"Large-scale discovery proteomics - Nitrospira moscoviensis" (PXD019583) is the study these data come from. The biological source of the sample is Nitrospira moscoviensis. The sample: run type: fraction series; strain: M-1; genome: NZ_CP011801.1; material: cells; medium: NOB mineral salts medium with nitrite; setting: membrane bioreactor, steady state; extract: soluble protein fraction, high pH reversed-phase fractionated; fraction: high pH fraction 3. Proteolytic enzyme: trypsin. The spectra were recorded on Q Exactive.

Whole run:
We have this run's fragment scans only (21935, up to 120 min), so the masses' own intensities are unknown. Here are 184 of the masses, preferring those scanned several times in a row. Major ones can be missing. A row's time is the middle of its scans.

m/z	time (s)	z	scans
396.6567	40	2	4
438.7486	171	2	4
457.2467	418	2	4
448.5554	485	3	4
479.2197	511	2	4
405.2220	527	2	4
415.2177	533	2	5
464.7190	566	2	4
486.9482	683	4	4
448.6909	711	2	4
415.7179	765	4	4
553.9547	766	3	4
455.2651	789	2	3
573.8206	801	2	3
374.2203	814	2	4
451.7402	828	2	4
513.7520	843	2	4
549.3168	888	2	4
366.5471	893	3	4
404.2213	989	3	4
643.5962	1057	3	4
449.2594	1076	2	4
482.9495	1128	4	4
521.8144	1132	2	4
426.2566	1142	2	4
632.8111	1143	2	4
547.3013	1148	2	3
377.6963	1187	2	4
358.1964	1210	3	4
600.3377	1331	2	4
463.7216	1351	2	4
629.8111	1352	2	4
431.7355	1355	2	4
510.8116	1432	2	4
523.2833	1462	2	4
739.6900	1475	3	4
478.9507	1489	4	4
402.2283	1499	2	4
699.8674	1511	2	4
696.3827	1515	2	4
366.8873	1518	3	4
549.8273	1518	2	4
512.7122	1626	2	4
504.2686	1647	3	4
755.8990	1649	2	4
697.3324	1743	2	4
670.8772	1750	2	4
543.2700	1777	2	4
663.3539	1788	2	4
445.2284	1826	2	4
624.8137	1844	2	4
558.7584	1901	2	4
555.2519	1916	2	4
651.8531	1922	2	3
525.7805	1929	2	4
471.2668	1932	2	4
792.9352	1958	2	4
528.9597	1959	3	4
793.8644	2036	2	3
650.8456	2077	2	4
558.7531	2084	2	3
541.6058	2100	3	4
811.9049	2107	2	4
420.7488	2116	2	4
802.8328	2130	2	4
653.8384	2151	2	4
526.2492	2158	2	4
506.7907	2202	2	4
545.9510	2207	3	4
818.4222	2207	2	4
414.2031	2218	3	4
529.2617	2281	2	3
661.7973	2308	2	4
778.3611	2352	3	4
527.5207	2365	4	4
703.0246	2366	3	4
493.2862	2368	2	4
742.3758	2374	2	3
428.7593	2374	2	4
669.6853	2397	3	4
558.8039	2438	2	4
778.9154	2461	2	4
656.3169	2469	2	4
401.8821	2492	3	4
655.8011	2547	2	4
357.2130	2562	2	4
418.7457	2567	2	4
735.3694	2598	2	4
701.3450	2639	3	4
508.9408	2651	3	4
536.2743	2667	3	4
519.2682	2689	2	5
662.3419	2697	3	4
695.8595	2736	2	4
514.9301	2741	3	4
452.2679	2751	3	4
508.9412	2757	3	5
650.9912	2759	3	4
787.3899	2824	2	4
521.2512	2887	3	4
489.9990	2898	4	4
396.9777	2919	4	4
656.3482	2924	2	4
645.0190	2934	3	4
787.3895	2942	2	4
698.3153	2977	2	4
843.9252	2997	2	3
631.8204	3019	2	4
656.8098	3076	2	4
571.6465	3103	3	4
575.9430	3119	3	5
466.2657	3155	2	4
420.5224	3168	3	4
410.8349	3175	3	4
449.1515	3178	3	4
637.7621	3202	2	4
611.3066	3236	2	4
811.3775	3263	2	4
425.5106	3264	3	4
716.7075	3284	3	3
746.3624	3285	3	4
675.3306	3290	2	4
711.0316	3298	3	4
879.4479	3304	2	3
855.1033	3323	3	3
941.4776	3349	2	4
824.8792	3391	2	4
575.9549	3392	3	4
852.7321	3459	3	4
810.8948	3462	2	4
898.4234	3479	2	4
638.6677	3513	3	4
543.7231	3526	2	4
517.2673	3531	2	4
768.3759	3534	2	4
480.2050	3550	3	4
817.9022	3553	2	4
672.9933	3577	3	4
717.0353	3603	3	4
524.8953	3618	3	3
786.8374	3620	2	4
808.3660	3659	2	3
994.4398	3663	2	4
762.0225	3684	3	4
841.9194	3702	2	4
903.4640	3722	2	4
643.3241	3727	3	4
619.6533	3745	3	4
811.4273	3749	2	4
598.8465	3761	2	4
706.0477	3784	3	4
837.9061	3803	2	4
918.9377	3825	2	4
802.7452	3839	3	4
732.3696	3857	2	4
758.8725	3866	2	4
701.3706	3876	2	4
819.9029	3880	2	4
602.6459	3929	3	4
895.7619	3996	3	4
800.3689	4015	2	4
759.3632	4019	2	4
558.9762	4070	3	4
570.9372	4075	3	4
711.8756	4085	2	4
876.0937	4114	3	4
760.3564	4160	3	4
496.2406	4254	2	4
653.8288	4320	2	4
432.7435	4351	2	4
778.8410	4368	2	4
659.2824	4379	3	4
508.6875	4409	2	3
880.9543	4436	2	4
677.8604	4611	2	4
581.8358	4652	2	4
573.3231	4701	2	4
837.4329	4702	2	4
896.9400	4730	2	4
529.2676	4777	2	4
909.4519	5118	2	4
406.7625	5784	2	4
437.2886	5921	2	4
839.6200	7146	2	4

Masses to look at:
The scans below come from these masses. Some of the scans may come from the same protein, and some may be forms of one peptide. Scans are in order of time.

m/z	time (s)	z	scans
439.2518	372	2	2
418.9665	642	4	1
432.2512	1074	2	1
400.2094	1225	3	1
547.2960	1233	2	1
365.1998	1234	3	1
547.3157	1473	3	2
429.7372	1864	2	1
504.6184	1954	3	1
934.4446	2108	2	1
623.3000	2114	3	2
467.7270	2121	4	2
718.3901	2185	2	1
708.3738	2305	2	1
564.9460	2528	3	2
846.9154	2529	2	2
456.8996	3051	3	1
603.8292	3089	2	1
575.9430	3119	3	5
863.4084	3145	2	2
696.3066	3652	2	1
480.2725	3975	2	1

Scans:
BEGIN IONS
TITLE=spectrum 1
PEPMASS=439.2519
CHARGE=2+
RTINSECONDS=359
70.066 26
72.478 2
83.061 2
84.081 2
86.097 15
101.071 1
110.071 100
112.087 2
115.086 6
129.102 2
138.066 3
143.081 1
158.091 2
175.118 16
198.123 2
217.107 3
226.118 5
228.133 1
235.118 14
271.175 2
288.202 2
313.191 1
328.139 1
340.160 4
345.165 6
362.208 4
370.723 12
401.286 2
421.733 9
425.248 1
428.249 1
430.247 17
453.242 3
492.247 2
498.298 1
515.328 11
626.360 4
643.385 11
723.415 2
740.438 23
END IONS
Interpreted peaks:
70.066 → imm. P
86.097 → imm. L/I
101.071 → imm. Q
110.071 → imm. H
112.087 → imm. R-NH3
158.091 → y1-NH3
175.118 → y1
198.123 → int. PQ-CO
217.107 → b2-H2O
226.118 → int. PQ
228.133 → int. NI
235.118 → b2
271.175 → y2-NH3
288.202 → y2
340.160 → int. PQN
345.165 → b3-H2O
362.208 → y6-NH3 2+
370.723 → y6 2+
401.286 → y3
430.247 → parent-H2O 2+
453.242 → int. PQNI
498.298 → y4-NH3
515.328 → y4
626.360 → y5-NH3
643.385 → y5
723.415 → y6-NH3
740.438 → y6
First choice: HPQNIIR
Certainty: 0.99
Source protein: DUF1015 domain-containing protein (NITMOv2_3738, A0A0K2GH05)

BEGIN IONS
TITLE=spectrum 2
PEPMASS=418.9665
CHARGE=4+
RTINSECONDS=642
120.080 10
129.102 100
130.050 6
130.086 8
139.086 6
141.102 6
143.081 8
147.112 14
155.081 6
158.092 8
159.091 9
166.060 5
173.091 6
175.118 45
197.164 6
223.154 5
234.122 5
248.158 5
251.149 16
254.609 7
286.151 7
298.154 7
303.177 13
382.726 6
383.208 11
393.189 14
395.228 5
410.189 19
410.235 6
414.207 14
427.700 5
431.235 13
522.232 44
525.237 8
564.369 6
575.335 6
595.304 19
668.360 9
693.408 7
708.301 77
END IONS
Interpreted peaks:
158.092 → y1-NH3
175.118 → y1
223.154 → a2
251.149 → b2
286.151 → y2-NH3
303.177 → y2
414.207 → y3-NH3
431.235 → y3
522.232 → y10-NH3 2+
First choice: LHHKPGELSGGEQQR
Certainty: 0.90
Source protein: Lipoprotein-releasing system, ATP-binding protein LolD (lolD, A0A0K2GCM8)

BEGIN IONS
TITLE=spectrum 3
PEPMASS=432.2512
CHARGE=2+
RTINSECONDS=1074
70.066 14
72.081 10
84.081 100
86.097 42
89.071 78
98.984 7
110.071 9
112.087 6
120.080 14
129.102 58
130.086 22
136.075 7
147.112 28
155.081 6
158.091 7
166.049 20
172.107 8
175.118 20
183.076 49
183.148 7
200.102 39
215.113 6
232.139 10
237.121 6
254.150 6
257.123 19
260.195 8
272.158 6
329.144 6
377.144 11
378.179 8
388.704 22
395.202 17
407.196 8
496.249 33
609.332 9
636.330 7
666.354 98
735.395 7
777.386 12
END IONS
Interpreted peaks:
72.081 → imm. V
84.081 → imm. K-NH3
86.097 → imm. L/I
120.080 → imm. F
129.102 → y1-H2O
130.086 → y1-NH3
147.112 → y1
260.195 → y2
636.330 → y5
735.395 → y6
First choice: KVNDFLK
Certainty: 0.98
Source protein: HlyC/CorC family transporter (NITMOv2_2300, A0A0K2GCM9)
Another precursor seems to contribute: AQGLTYGR (2+, m/z 433.23): y1 175.118, b2 200.102, y2 232.139, b3 257.123, y3 395.202, y4 496.249, y5 609.332, y6 666.354

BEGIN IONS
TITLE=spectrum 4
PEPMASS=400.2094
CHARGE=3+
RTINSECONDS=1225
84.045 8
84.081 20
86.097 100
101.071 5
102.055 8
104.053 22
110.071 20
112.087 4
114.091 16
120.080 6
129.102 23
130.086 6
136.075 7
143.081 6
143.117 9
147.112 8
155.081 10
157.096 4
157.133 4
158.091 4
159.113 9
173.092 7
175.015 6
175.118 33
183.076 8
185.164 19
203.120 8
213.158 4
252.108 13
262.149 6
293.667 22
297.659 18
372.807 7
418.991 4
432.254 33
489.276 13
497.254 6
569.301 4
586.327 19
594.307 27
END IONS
Interpreted peaks:
84.045 → imm. E-H2O
86.097 → imm. L/I
102.055 → imm. E
110.071 → imm. H
112.087 → imm. R-NH3
158.091 → y1-NH3
175.118 → y1
252.108 → b2
262.149 → y2
432.254 → y4
First choice: NHTAETLGISR
Certainty: 0.90
Source protein: Acetoacetate metabolism regulatory protein AtoC (atoC, A0A0K2GEA7)

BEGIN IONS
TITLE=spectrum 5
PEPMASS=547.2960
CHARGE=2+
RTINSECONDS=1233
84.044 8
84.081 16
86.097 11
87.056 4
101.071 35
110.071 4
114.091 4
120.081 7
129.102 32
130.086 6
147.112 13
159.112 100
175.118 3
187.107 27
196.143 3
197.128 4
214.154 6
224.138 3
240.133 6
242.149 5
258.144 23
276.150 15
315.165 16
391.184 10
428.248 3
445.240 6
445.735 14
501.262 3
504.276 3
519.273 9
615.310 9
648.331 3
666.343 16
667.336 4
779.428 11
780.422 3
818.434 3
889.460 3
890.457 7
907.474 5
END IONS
Interpreted peaks:
84.044 → imm. E-H2O
84.081 → imm. K-NH3
86.097 → imm. L/I
101.071 → imm. Q
120.081 → imm. F
129.102 → y1-H2O
130.086 → y1-NH3
147.112 → y1
159.112 → a2
187.107 → b2
214.154 → int. QI-CO
242.149 → int. QI
258.144 → y2-H2O
276.150 → y2
315.165 → b3
391.184 → y3
428.248 → b4
445.240 → y7-H2O 2+
445.735 → y7-NH3 2+
501.262 → y4-H2O
504.276 → int. IFKD
519.273 → y4
648.331 → y5-H2O
666.343 → y5
779.428 → y6
818.434 → b7
890.457 → y7-NH3
907.474 → y7
First choice: SVQIFKDEK
Certainty: 0.99
Source protein: HlyC/CorC family transporter (NITMOv2_2300, A0A0K2GCM9)

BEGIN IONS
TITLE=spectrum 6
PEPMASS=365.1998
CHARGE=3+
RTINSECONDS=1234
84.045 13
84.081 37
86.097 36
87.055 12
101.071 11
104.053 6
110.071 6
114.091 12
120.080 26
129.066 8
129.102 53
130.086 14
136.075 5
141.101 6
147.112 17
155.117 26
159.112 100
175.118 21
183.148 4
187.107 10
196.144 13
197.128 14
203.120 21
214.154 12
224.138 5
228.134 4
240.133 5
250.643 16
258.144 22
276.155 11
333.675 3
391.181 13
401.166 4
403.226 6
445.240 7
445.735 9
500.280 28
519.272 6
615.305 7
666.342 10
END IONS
The same neutral mass as scan 5, in a different charge state and at about the same time. The peaks in common include scan 5's b2, y1, y2, y3, y4 and y5.
Interpreted peaks:
84.045 → imm. E-H2O
84.081 → imm. K-NH3
86.097 → imm. L/I
101.071 → imm. Q
120.080 → imm. F
129.102 → y1-H2O
130.086 → y1-NH3
147.112 → y1
159.112 → a2
187.107 → b2
228.134 → int. VQ
258.144 → y2-H2O
276.155 → y2
333.675 → y5 2+
391.181 → y3
445.240 → y7-H2O 2+
445.735 → y7-NH3 2+
519.272 → y4
666.342 → y5
First choice: SVQIFKDEK
Certainty: 0.99
Source protein: HlyC/CorC family transporter (NITMOv2_2300, A0A0K2GCM9)

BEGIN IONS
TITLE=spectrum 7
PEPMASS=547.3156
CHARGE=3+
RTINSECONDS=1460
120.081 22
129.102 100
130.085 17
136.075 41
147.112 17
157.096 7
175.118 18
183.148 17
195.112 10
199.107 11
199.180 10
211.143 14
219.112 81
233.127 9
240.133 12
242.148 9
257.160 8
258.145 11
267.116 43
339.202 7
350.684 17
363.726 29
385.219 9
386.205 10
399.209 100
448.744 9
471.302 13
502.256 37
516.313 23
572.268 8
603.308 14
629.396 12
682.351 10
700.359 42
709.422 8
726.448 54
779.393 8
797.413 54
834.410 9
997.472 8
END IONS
Interpreted peaks:
129.102 → y1-H2O
130.085 → y1-NH3
147.112 → y1
257.160 → y2-H2O
258.145 → y2-NH3
339.202 → b3-NH3
363.726 → y6 2+
385.219 → y3-H2O
386.205 → y3-NH3
448.744 → b8-H2O 2+
516.313 → y4
629.396 → y5
709.422 → y6-NH3
726.448 → y6
First choice: KLNEKEATPLLQQK
Certainty: 0.90
Source protein: Putative Lipoprotein, TraT related (NITMOv2_4833, A0A0K2GJT5)

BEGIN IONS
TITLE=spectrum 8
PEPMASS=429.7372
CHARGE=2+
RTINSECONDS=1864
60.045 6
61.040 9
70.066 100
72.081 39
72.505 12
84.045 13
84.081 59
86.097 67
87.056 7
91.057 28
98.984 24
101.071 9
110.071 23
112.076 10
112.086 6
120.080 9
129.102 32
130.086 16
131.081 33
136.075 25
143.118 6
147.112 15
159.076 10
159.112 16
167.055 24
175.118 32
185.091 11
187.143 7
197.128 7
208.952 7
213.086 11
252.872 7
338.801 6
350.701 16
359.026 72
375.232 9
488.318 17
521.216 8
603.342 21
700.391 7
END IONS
Interpreted peaks:
60.045 → a1
70.066 → imm. P
86.097 → imm. L/I
112.086 → imm. R-NH3
131.081 → a2
159.076 → b2
175.118 → y1
350.701 → y6 2+
375.232 → y3
488.318 → y4
603.342 → y5
700.391 → y6
First choice: SAPDLSLR
Certainty: 0.99
Source protein: PhoH-like protein (ybeZ, A0A0K2GJL4)

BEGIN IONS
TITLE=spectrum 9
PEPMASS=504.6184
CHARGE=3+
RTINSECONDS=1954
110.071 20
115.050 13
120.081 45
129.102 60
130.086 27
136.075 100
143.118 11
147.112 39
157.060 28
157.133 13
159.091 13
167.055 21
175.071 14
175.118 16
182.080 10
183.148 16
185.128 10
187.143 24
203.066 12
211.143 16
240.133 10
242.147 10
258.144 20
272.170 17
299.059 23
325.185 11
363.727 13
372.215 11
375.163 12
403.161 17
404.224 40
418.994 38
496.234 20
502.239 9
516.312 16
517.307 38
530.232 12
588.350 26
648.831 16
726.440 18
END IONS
Relative to scan 7, the neutral mass is about 128.09 Da lighter. Shared peaks include scan 7's y1, y4, y6 and y6 2+.
Interpreted peaks:
129.102 → y1-H2O
130.086 → y1-NH3
147.112 → y1
258.144 → y2-NH3
363.727 → y6 2+
516.312 → y4
726.440 → y6
First choice: LNEKEATPLLQQK
Certainty: 0.55
Source protein: Putative Lipoprotein, TraT related (NITMOv2_4833, A0A0K2GJT5), if the peptide is right

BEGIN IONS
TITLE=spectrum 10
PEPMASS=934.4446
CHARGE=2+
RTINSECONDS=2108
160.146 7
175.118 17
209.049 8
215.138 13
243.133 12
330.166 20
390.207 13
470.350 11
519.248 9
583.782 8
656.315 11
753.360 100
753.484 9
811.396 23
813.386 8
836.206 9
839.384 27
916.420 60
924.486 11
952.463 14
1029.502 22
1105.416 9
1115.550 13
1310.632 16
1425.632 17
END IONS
Interpreted peaks:
175.118 → y1
215.138 → a2
243.133 → b2
330.166 → b3
390.207 → y3
519.248 → y4
583.782 → y9 2+
656.315 → y5
753.360 → y6
813.386 → y14 2+
839.384 → b8
916.420 → y7
952.463 → b9
1029.502 → y8
1310.632 → y11
1425.632 → y12
First choice: LESLDSGHIYPHENTR
Certainty: 0.99
Source protein: DUF1015 domain-containing protein (NITMOv2_3738, A0A0K2GH05)

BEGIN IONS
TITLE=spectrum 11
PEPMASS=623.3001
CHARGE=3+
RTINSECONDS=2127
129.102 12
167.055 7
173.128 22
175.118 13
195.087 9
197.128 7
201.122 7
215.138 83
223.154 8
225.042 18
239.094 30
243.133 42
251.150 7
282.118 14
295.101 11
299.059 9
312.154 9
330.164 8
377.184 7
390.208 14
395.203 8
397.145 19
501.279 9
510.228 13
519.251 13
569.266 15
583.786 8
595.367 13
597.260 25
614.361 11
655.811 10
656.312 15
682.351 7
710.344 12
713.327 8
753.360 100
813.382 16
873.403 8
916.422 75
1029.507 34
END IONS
The same neutral mass as scan 10, in a different charge state and at about the same time. Shared peaks include scan 10's y3, y4, y5, y6, y7, y8, y9 2+ and y14 2+.
Interpreted peaks:
173.128 → int. SL-CO
175.118 → y1
195.087 → int. GH
201.122 → int. SL
215.138 → a2
223.154 → int. HI-CO
243.133 → b2
251.150 → int. HI
282.118 → int. SGH
312.154 → b3-H2O
330.164 → b3
377.184 → y6 2+
390.208 → y3
395.203 → int. SGHI
397.145 → int. DSGH
519.251 → y4
583.786 → y9 2+
655.811 → y11 2+
656.312 → y5
713.327 → y12 2+
753.360 → y6
813.382 → y14 2+
916.422 → y7
1029.507 → y8
First choice: LESLDSGHIYPHENTR
Certainty: 0.99
Source protein: DUF1015 domain-containing protein (NITMOv2_3738, A0A0K2GH05)

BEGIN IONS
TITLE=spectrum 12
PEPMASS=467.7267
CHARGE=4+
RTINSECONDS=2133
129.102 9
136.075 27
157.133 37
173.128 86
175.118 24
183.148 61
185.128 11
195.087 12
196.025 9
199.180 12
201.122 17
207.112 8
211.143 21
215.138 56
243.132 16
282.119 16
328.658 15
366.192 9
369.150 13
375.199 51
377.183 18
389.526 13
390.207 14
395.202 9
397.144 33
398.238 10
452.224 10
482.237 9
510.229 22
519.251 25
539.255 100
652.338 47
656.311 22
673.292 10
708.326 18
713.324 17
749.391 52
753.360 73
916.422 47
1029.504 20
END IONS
Same neutral mass as scan 11, in a different charge state and at about the same time. The peaks in common include that scan's y3, y4, y5, y6, y6 2+, y7, y8 and y12 2+.
Interpreted peaks:
136.075 → imm. Y
175.118 → y1
215.138 → a2
243.132 → b2
282.119 → int. SGH
328.658 → y5 2+
377.183 → y6 2+
389.526 → y9 3+
390.207 → y3
395.202 → int. SGHI
397.144 → int. DSGH
519.251 → y4
656.311 → y5
713.324 → y12 2+
753.360 → y6
916.422 → y7
1029.504 → y8
First choice: LESLDSGHIYPHENTR
Certainty: 0.99
Source protein: DUF1015 domain-containing protein (NITMOv2_3738, A0A0K2GH05)

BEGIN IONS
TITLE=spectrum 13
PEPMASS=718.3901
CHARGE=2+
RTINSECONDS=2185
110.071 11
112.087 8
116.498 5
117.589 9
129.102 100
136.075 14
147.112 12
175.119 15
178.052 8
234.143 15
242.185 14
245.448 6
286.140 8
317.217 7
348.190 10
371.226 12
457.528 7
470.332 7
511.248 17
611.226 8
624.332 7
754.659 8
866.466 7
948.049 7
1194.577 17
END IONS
Interpreted peaks:
129.102 → y1-H2O
136.075 → imm. Y
147.112 → y1
234.143 → y2
242.185 → b2
348.190 → y3
371.226 → b3
511.248 → y4
624.332 → y5
First choice: LKEAQELLYNSK
Certainty: 0.99
Source protein: HlyC/CorC family transporter (NITMOv2_2300, A0A0K2GCM9)

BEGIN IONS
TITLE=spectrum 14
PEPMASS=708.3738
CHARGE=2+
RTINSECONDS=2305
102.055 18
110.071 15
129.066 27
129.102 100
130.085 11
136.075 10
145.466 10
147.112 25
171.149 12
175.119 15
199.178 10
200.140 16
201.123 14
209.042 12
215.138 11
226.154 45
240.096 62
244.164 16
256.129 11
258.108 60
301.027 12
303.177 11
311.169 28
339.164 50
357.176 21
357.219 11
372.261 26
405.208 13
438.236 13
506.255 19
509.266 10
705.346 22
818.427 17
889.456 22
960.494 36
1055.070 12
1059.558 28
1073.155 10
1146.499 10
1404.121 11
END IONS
Interpreted peaks:
102.055 → a1
129.102 → y1-H2O
130.085 → y1-NH3
147.112 → y1
240.096 → b2-H2O
258.108 → b2
339.164 → b3-H2O
357.176 → b3
405.208 → y4
438.236 → b4-H2O
506.255 → y5
509.266 → b5-H2O
705.346 → y7
818.427 → y8
First choice: EQVVAALAQTSGNK
Certainty: 0.99
Source protein: Acetoacetate metabolism regulatory protein AtoC (atoC, A0A0K2GEA7)

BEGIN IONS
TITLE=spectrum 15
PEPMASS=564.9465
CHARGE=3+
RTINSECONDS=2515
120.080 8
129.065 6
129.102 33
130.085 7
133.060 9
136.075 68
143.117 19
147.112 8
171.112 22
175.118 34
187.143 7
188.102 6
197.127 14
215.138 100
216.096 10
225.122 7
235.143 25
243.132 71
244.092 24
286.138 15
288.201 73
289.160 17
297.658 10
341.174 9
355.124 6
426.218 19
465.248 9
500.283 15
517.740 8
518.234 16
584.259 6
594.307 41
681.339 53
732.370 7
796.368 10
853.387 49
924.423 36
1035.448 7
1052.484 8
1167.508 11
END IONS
Interpreted peaks:
129.065 → int. AG
143.117 → int. LG-CO
171.112 → int. LG
175.118 → y1
215.138 → a2
216.096 → int. DQ-CO
225.122 → b2-H2O
243.132 → b2
244.092 → int. DQ
286.138 → int. GLD
289.160 → y2
297.658 → y5 2+
341.174 → y6 2+
426.218 → y3
517.740 → y10-H2O 2+
518.234 → y10-NH3 2+
584.259 → y11 2+
594.307 → y5
681.339 → y6
796.368 → y7
853.387 → y8
924.423 → y9
1035.448 → y10-NH3
1052.484 → y10
1167.508 → y11
First choice: LELGLDQAGDSPAHNR
Certainty: 0.99
Source protein: DUF1015 domain-containing protein (NITMOv2_3738, A0A0K2GH05)

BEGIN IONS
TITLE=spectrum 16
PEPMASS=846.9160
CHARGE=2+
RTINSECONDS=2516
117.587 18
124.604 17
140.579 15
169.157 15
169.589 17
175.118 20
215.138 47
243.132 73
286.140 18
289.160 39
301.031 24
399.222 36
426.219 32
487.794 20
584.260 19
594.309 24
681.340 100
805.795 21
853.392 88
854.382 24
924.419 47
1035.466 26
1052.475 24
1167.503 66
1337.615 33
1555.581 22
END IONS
The same neutral mass as scan 15, at another charge and at about the same time. The peaks in common include that scan's y3, y5, y6, y8, y9, y10, y11 and y11 2+.
Interpreted peaks:
175.118 → y1
215.138 → a2
243.132 → b2
286.140 → int. GLD
289.160 → y2
399.222 → int. LGLD
426.219 → y3
584.260 → y11 2+
594.309 → y5
681.340 → y6
853.392 → y8
924.419 → y9
1035.466 → y10-NH3
1052.475 → y10
1167.503 → y11
1337.615 → y13
First choice: LELGLDQAGDSPAHNR
Certainty: 0.99
Source protein: DUF1015 domain-containing protein (NITMOv2_3738, A0A0K2GH05)

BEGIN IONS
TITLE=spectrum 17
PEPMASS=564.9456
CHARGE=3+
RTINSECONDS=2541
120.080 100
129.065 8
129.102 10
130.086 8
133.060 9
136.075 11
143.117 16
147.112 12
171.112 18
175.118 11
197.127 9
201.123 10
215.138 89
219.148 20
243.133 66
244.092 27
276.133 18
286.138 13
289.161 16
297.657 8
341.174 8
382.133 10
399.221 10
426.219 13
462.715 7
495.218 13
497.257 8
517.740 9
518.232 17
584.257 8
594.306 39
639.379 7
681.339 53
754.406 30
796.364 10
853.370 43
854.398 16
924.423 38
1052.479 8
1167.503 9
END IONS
The same neutral mass as scan 16, in a different charge state and at about the same time. Shared peaks include that scan's y2, y3, y5, y6, y9, y10, y11 and y11 2+.
Interpreted peaks:
129.065 → int. AG
143.117 → int. LG-CO
171.112 → int. LG
175.118 → y1
215.138 → a2
243.133 → b2
244.092 → int. DQ
286.138 → int. GLD
289.161 → y2
297.657 → y5 2+
341.174 → y6 2+
399.221 → int. LGLD
426.219 → y3
462.715 → y9 2+
497.257 → y4
517.740 → y10-H2O 2+
518.232 → y10-NH3 2+
584.257 → y11 2+
594.306 → y5
681.339 → y6
796.364 → y7
924.423 → y9
1052.479 → y10
1167.503 → y11
First choice: LELGLDQAGDSPAHNR
Certainty: 0.99
Source protein: DUF1015 domain-containing protein (NITMOv2_3738, A0A0K2GH05)

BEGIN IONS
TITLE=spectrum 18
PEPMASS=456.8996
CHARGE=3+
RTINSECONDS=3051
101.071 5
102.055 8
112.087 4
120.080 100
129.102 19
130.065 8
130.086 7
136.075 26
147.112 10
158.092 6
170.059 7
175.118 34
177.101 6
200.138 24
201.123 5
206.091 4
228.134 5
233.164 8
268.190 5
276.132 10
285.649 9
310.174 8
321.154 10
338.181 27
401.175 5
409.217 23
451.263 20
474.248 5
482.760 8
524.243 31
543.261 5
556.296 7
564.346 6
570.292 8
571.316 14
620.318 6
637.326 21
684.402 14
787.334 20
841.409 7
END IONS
Interpreted peaks:
102.055 → a1
112.087 → imm. R-NH3
120.080 → imm. F
136.075 → imm. Y
158.092 → y1-NH3
175.118 → y1
276.132 → int. GAF
321.154 → y2-NH3
338.181 → y2
401.175 → int. RED
451.263 → y3
474.248 → y7-NH3 2+
482.760 → y7 2+
543.261 → b5-H2O
556.296 → y8 2+
564.346 → y4
620.318 → y10 2+
787.334 → b7-H2O
First choice: EGAFREDLLYR
Certainty: 0.99
Source protein: Acetoacetate metabolism regulatory protein AtoC (atoC, A0A0K2GEA7)

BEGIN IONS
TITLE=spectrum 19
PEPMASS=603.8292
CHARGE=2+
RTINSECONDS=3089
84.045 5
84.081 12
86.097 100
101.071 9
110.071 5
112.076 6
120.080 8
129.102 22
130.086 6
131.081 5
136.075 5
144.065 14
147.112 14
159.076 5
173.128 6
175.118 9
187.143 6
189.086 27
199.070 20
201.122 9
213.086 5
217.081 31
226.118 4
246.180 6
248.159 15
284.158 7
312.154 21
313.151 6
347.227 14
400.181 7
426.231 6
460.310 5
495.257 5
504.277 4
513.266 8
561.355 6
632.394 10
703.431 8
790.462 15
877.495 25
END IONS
Interpreted peaks:
84.081 → imm. K-NH3
86.097 → imm. L/I
129.102 → y1-H2O
130.086 → y1-NH3
131.081 → int. SA-CO
147.112 → y1
159.076 → int. SA
173.128 → int. LS-CO
189.086 → a2
199.070 → b2-H2O
201.122 → int. LS
217.081 → b2
248.159 → y2
312.154 → b3-H2O
347.227 → y3
460.310 → y4
561.355 → y5
632.394 → y6
703.431 → y7
790.462 → y8
877.495 → y9
First choice: DTLSSAATIVTK
Certainty: 0.99
Source protein: PhoH-like protein (ybeZ, A0A0K2GJL4)

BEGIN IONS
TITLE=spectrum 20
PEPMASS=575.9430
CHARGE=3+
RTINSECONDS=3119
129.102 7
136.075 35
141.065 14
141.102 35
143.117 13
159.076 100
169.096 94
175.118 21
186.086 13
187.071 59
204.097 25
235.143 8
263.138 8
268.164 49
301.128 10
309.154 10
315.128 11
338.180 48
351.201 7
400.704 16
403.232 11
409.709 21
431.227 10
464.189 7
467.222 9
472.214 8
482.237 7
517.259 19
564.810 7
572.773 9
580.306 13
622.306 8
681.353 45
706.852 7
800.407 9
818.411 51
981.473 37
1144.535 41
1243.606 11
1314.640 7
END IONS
Interpreted peaks:
136.075 → imm. Y
141.102 → int. PA-CO
159.076 → a2
169.096 → int. PA
175.118 → y1
187.071 → b2
235.143 → int. VY-CO
263.138 → int. VY
268.164 → int. PAV
301.128 → int. YH
315.128 → b3
338.180 → y2
400.704 → y6-H2O 2+
409.709 → y6 2+
431.227 → int. PAVY
464.189 → int. YYH
467.222 → y3
482.237 → y7-H2O 2+
572.773 → y8 2+
580.306 → y4
622.306 → y9 2+
681.353 → y5
800.407 → y6-H2O
818.411 → y6
981.473 → y7
1144.535 → y8
1243.606 → y9
1314.640 → y10
First choice: DAQPAVYYHTIEYR
Certainty: 0.99
Source protein: DUF1015 domain-containing protein (NITMOv2_3738, A0A0K2GH05)

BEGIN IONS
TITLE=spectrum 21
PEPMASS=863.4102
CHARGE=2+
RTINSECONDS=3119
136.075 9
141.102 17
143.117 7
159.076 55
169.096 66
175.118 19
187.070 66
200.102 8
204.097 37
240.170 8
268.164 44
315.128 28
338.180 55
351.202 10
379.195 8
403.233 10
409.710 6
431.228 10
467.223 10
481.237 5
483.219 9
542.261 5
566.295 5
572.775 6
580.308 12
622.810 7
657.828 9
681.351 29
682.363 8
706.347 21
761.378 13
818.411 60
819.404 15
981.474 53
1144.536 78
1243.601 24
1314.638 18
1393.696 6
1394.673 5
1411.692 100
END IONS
The same neutral mass as scan 20, in a different charge state and at about the same time. The peaks in common include that scan's y4, y5, y6, y7, y8, y8 2+, y9 and y10.
Interpreted peaks:
136.075 → imm. Y
141.102 → int. PA-CO
159.076 → a2
169.096 → int. PA
175.118 → y1
187.070 → b2
200.102 → int. AQ
268.164 → int. PAV
315.128 → b3
338.180 → y2
431.228 → int. PAVY
467.223 → y3
481.237 → int. HTIE
483.219 → b5
572.775 → y8 2+
580.308 → y4
657.828 → y10 2+
681.351 → y5
706.347 → y11 2+
761.378 → y12-H2O 2+
818.411 → y6
981.474 → y7
1144.536 → y8
1243.601 → y9
1314.638 → y10
1393.696 → y11-H2O
1394.673 → y11-NH3
1411.692 → y11
First choice: DAQPAVYYHTIEYR
Certainty: 0.99
Source protein: DUF1015 domain-containing protein (NITMOv2_3738, A0A0K2GH05)

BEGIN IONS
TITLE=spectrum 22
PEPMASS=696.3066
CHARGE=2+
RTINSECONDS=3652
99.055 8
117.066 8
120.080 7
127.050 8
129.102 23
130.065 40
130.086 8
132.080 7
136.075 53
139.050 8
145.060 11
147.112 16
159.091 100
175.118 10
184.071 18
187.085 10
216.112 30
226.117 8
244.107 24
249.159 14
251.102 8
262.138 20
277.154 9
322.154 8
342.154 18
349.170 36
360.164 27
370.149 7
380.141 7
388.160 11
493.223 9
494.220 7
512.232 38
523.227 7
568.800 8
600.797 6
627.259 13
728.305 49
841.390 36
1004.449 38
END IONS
Interpreted peaks:
117.066 → a2
127.050 → b2-H2O
129.102 → y1-H2O
130.086 → y1-NH3
136.075 → imm. Y
145.060 → b2
147.112 → y1
159.091 → imm. W
184.071 → b3-H2O
216.112 → int. GW-CO
244.107 → int. GW
249.159 → int. YI-CO
251.102 → int. YS
262.138 → y2
277.154 → int. YI
349.170 → y3
360.164 → a4
370.149 → b4-H2O
380.141 → int. TDY
388.160 → b4
493.223 → int. YITD
494.220 → y4-H2O
512.232 → y4
627.259 → y5
728.305 → y6
841.390 → y7
1004.449 → y8
First choice: GSGWYITDYSDK
Certainty: 0.99
Source protein: Putative regulatory protein FmdB zinc ribbon domain-containing protein (NITMOv2_2050, A0A0K2GD03)

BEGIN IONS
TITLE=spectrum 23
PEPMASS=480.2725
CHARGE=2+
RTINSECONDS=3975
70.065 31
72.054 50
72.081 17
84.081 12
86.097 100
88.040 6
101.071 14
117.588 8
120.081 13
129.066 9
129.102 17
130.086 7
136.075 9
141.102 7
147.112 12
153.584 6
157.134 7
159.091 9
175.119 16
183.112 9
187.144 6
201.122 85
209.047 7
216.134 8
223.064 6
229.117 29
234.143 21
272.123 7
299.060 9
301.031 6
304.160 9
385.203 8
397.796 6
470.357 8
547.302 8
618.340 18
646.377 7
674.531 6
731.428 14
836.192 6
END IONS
Interpreted peaks:
84.081 → imm. K-NH3
86.097 → imm. L/I
88.040 → a1
129.102 → y1-H2O
130.086 → y1-NH3
147.112 → y1
201.122 → a2
216.134 → y2-H2O
229.117 → b2
234.143 → y2
272.123 → int. AEA
385.203 → int. LAEA
547.302 → y5
618.340 → y6
731.428 → y7
First choice: DLLAEALSK
Certainty: 0.99
Source protein: Acetoacetate metabolism regulatory protein AtoC (atoC, A0A0K2GEA7)

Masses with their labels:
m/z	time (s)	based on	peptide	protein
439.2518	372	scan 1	HPQNIIR	DUF1015 domain-containing protein (A0A0K2GH05)
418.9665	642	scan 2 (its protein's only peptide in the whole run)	LHHKPGELSGGEQQR	lolD (rests on one peptide)
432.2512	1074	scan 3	KVNDFLK	HlyC/CorC family transporter (A0A0K2GCM9)
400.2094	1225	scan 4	NHTAETLGISR	atoC
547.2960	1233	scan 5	SVQIFKDEK	HlyC/CorC family transporter (A0A0K2GCM9)
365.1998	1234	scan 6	SVQIFKDEK	HlyC/CorC family transporter (A0A0K2GCM9)
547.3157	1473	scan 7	KLNEKEATPLLQQK	Putative Lipoprotein, TraT related (A0A0K2GJT5)
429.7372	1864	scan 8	SAPDLSLR	ybeZ
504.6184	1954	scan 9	LNEKEATPLLQQK (uncertain)	Putative Lipoprotein, TraT related (A0A0K2GJT5), if the peptide is right
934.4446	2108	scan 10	LESLDSGHIYPHENTR	DUF1015 domain-containing protein (A0A0K2GH05)
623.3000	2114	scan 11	LESLDSGHIYPHENTR	DUF1015 domain-containing protein (A0A0K2GH05)
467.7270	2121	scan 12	LESLDSGHIYPHENTR	DUF1015 domain-containing protein (A0A0K2GH05)
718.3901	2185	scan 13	LKEAQELLYNSK	HlyC/CorC family transporter (A0A0K2GCM9)
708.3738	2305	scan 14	EQVVAALAQTSGNK	atoC
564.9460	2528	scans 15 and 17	LELGLDQAGDSPAHNR	DUF1015 domain-containing protein (A0A0K2GH05)
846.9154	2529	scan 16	LELGLDQAGDSPAHNR	DUF1015 domain-containing protein (A0A0K2GH05)
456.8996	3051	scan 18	EGAFREDLLYR	atoC
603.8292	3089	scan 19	DTLSSAATIVTK	ybeZ
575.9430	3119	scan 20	DAQPAVYYHTIEYR	DUF1015 domain-containing protein (A0A0K2GH05)
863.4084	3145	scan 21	DAQPAVYYHTIEYR	DUF1015 domain-containing protein (A0A0K2GH05)
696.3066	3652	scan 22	GSGWYITDYSDK	Putative regulatory protein FmdB zinc ribbon domain-containing protein (A0A0K2GD03)
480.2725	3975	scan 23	DLLAEALSK	atoC

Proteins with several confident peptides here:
- Scans 1, 10, 11, 12, 15, 16, 17, 20 and 21: 4 peptides of DUF1015 domain-containing protein (NITMOv2_3738, A0A0K2GH05). These scans cover residues 43-65, 85-98 and 120-135 of its 440 residues.
- Scans 3, 5, 6 and 13: 3 peptides of HlyC/CorC family transporter (NITMOv2_2300, A0A0K2GCM9). These scans cover residues 218-229, 351-357 and 404-412 of its 424 residues.
- Scans 4, 14, 18 and 23: 4 peptides of Acetoacetate metabolism regulatory protein AtoC (atoC, A0A0K2GEA7). These scans cover residues 19-27, 296-306 and 418-442 of its 458 residues.
- Scans 8 and 19: 2 peptides of PhoH-like protein (ybeZ, A0A0K2GJL4). These scans cover residues 91-110 of its 359 residues.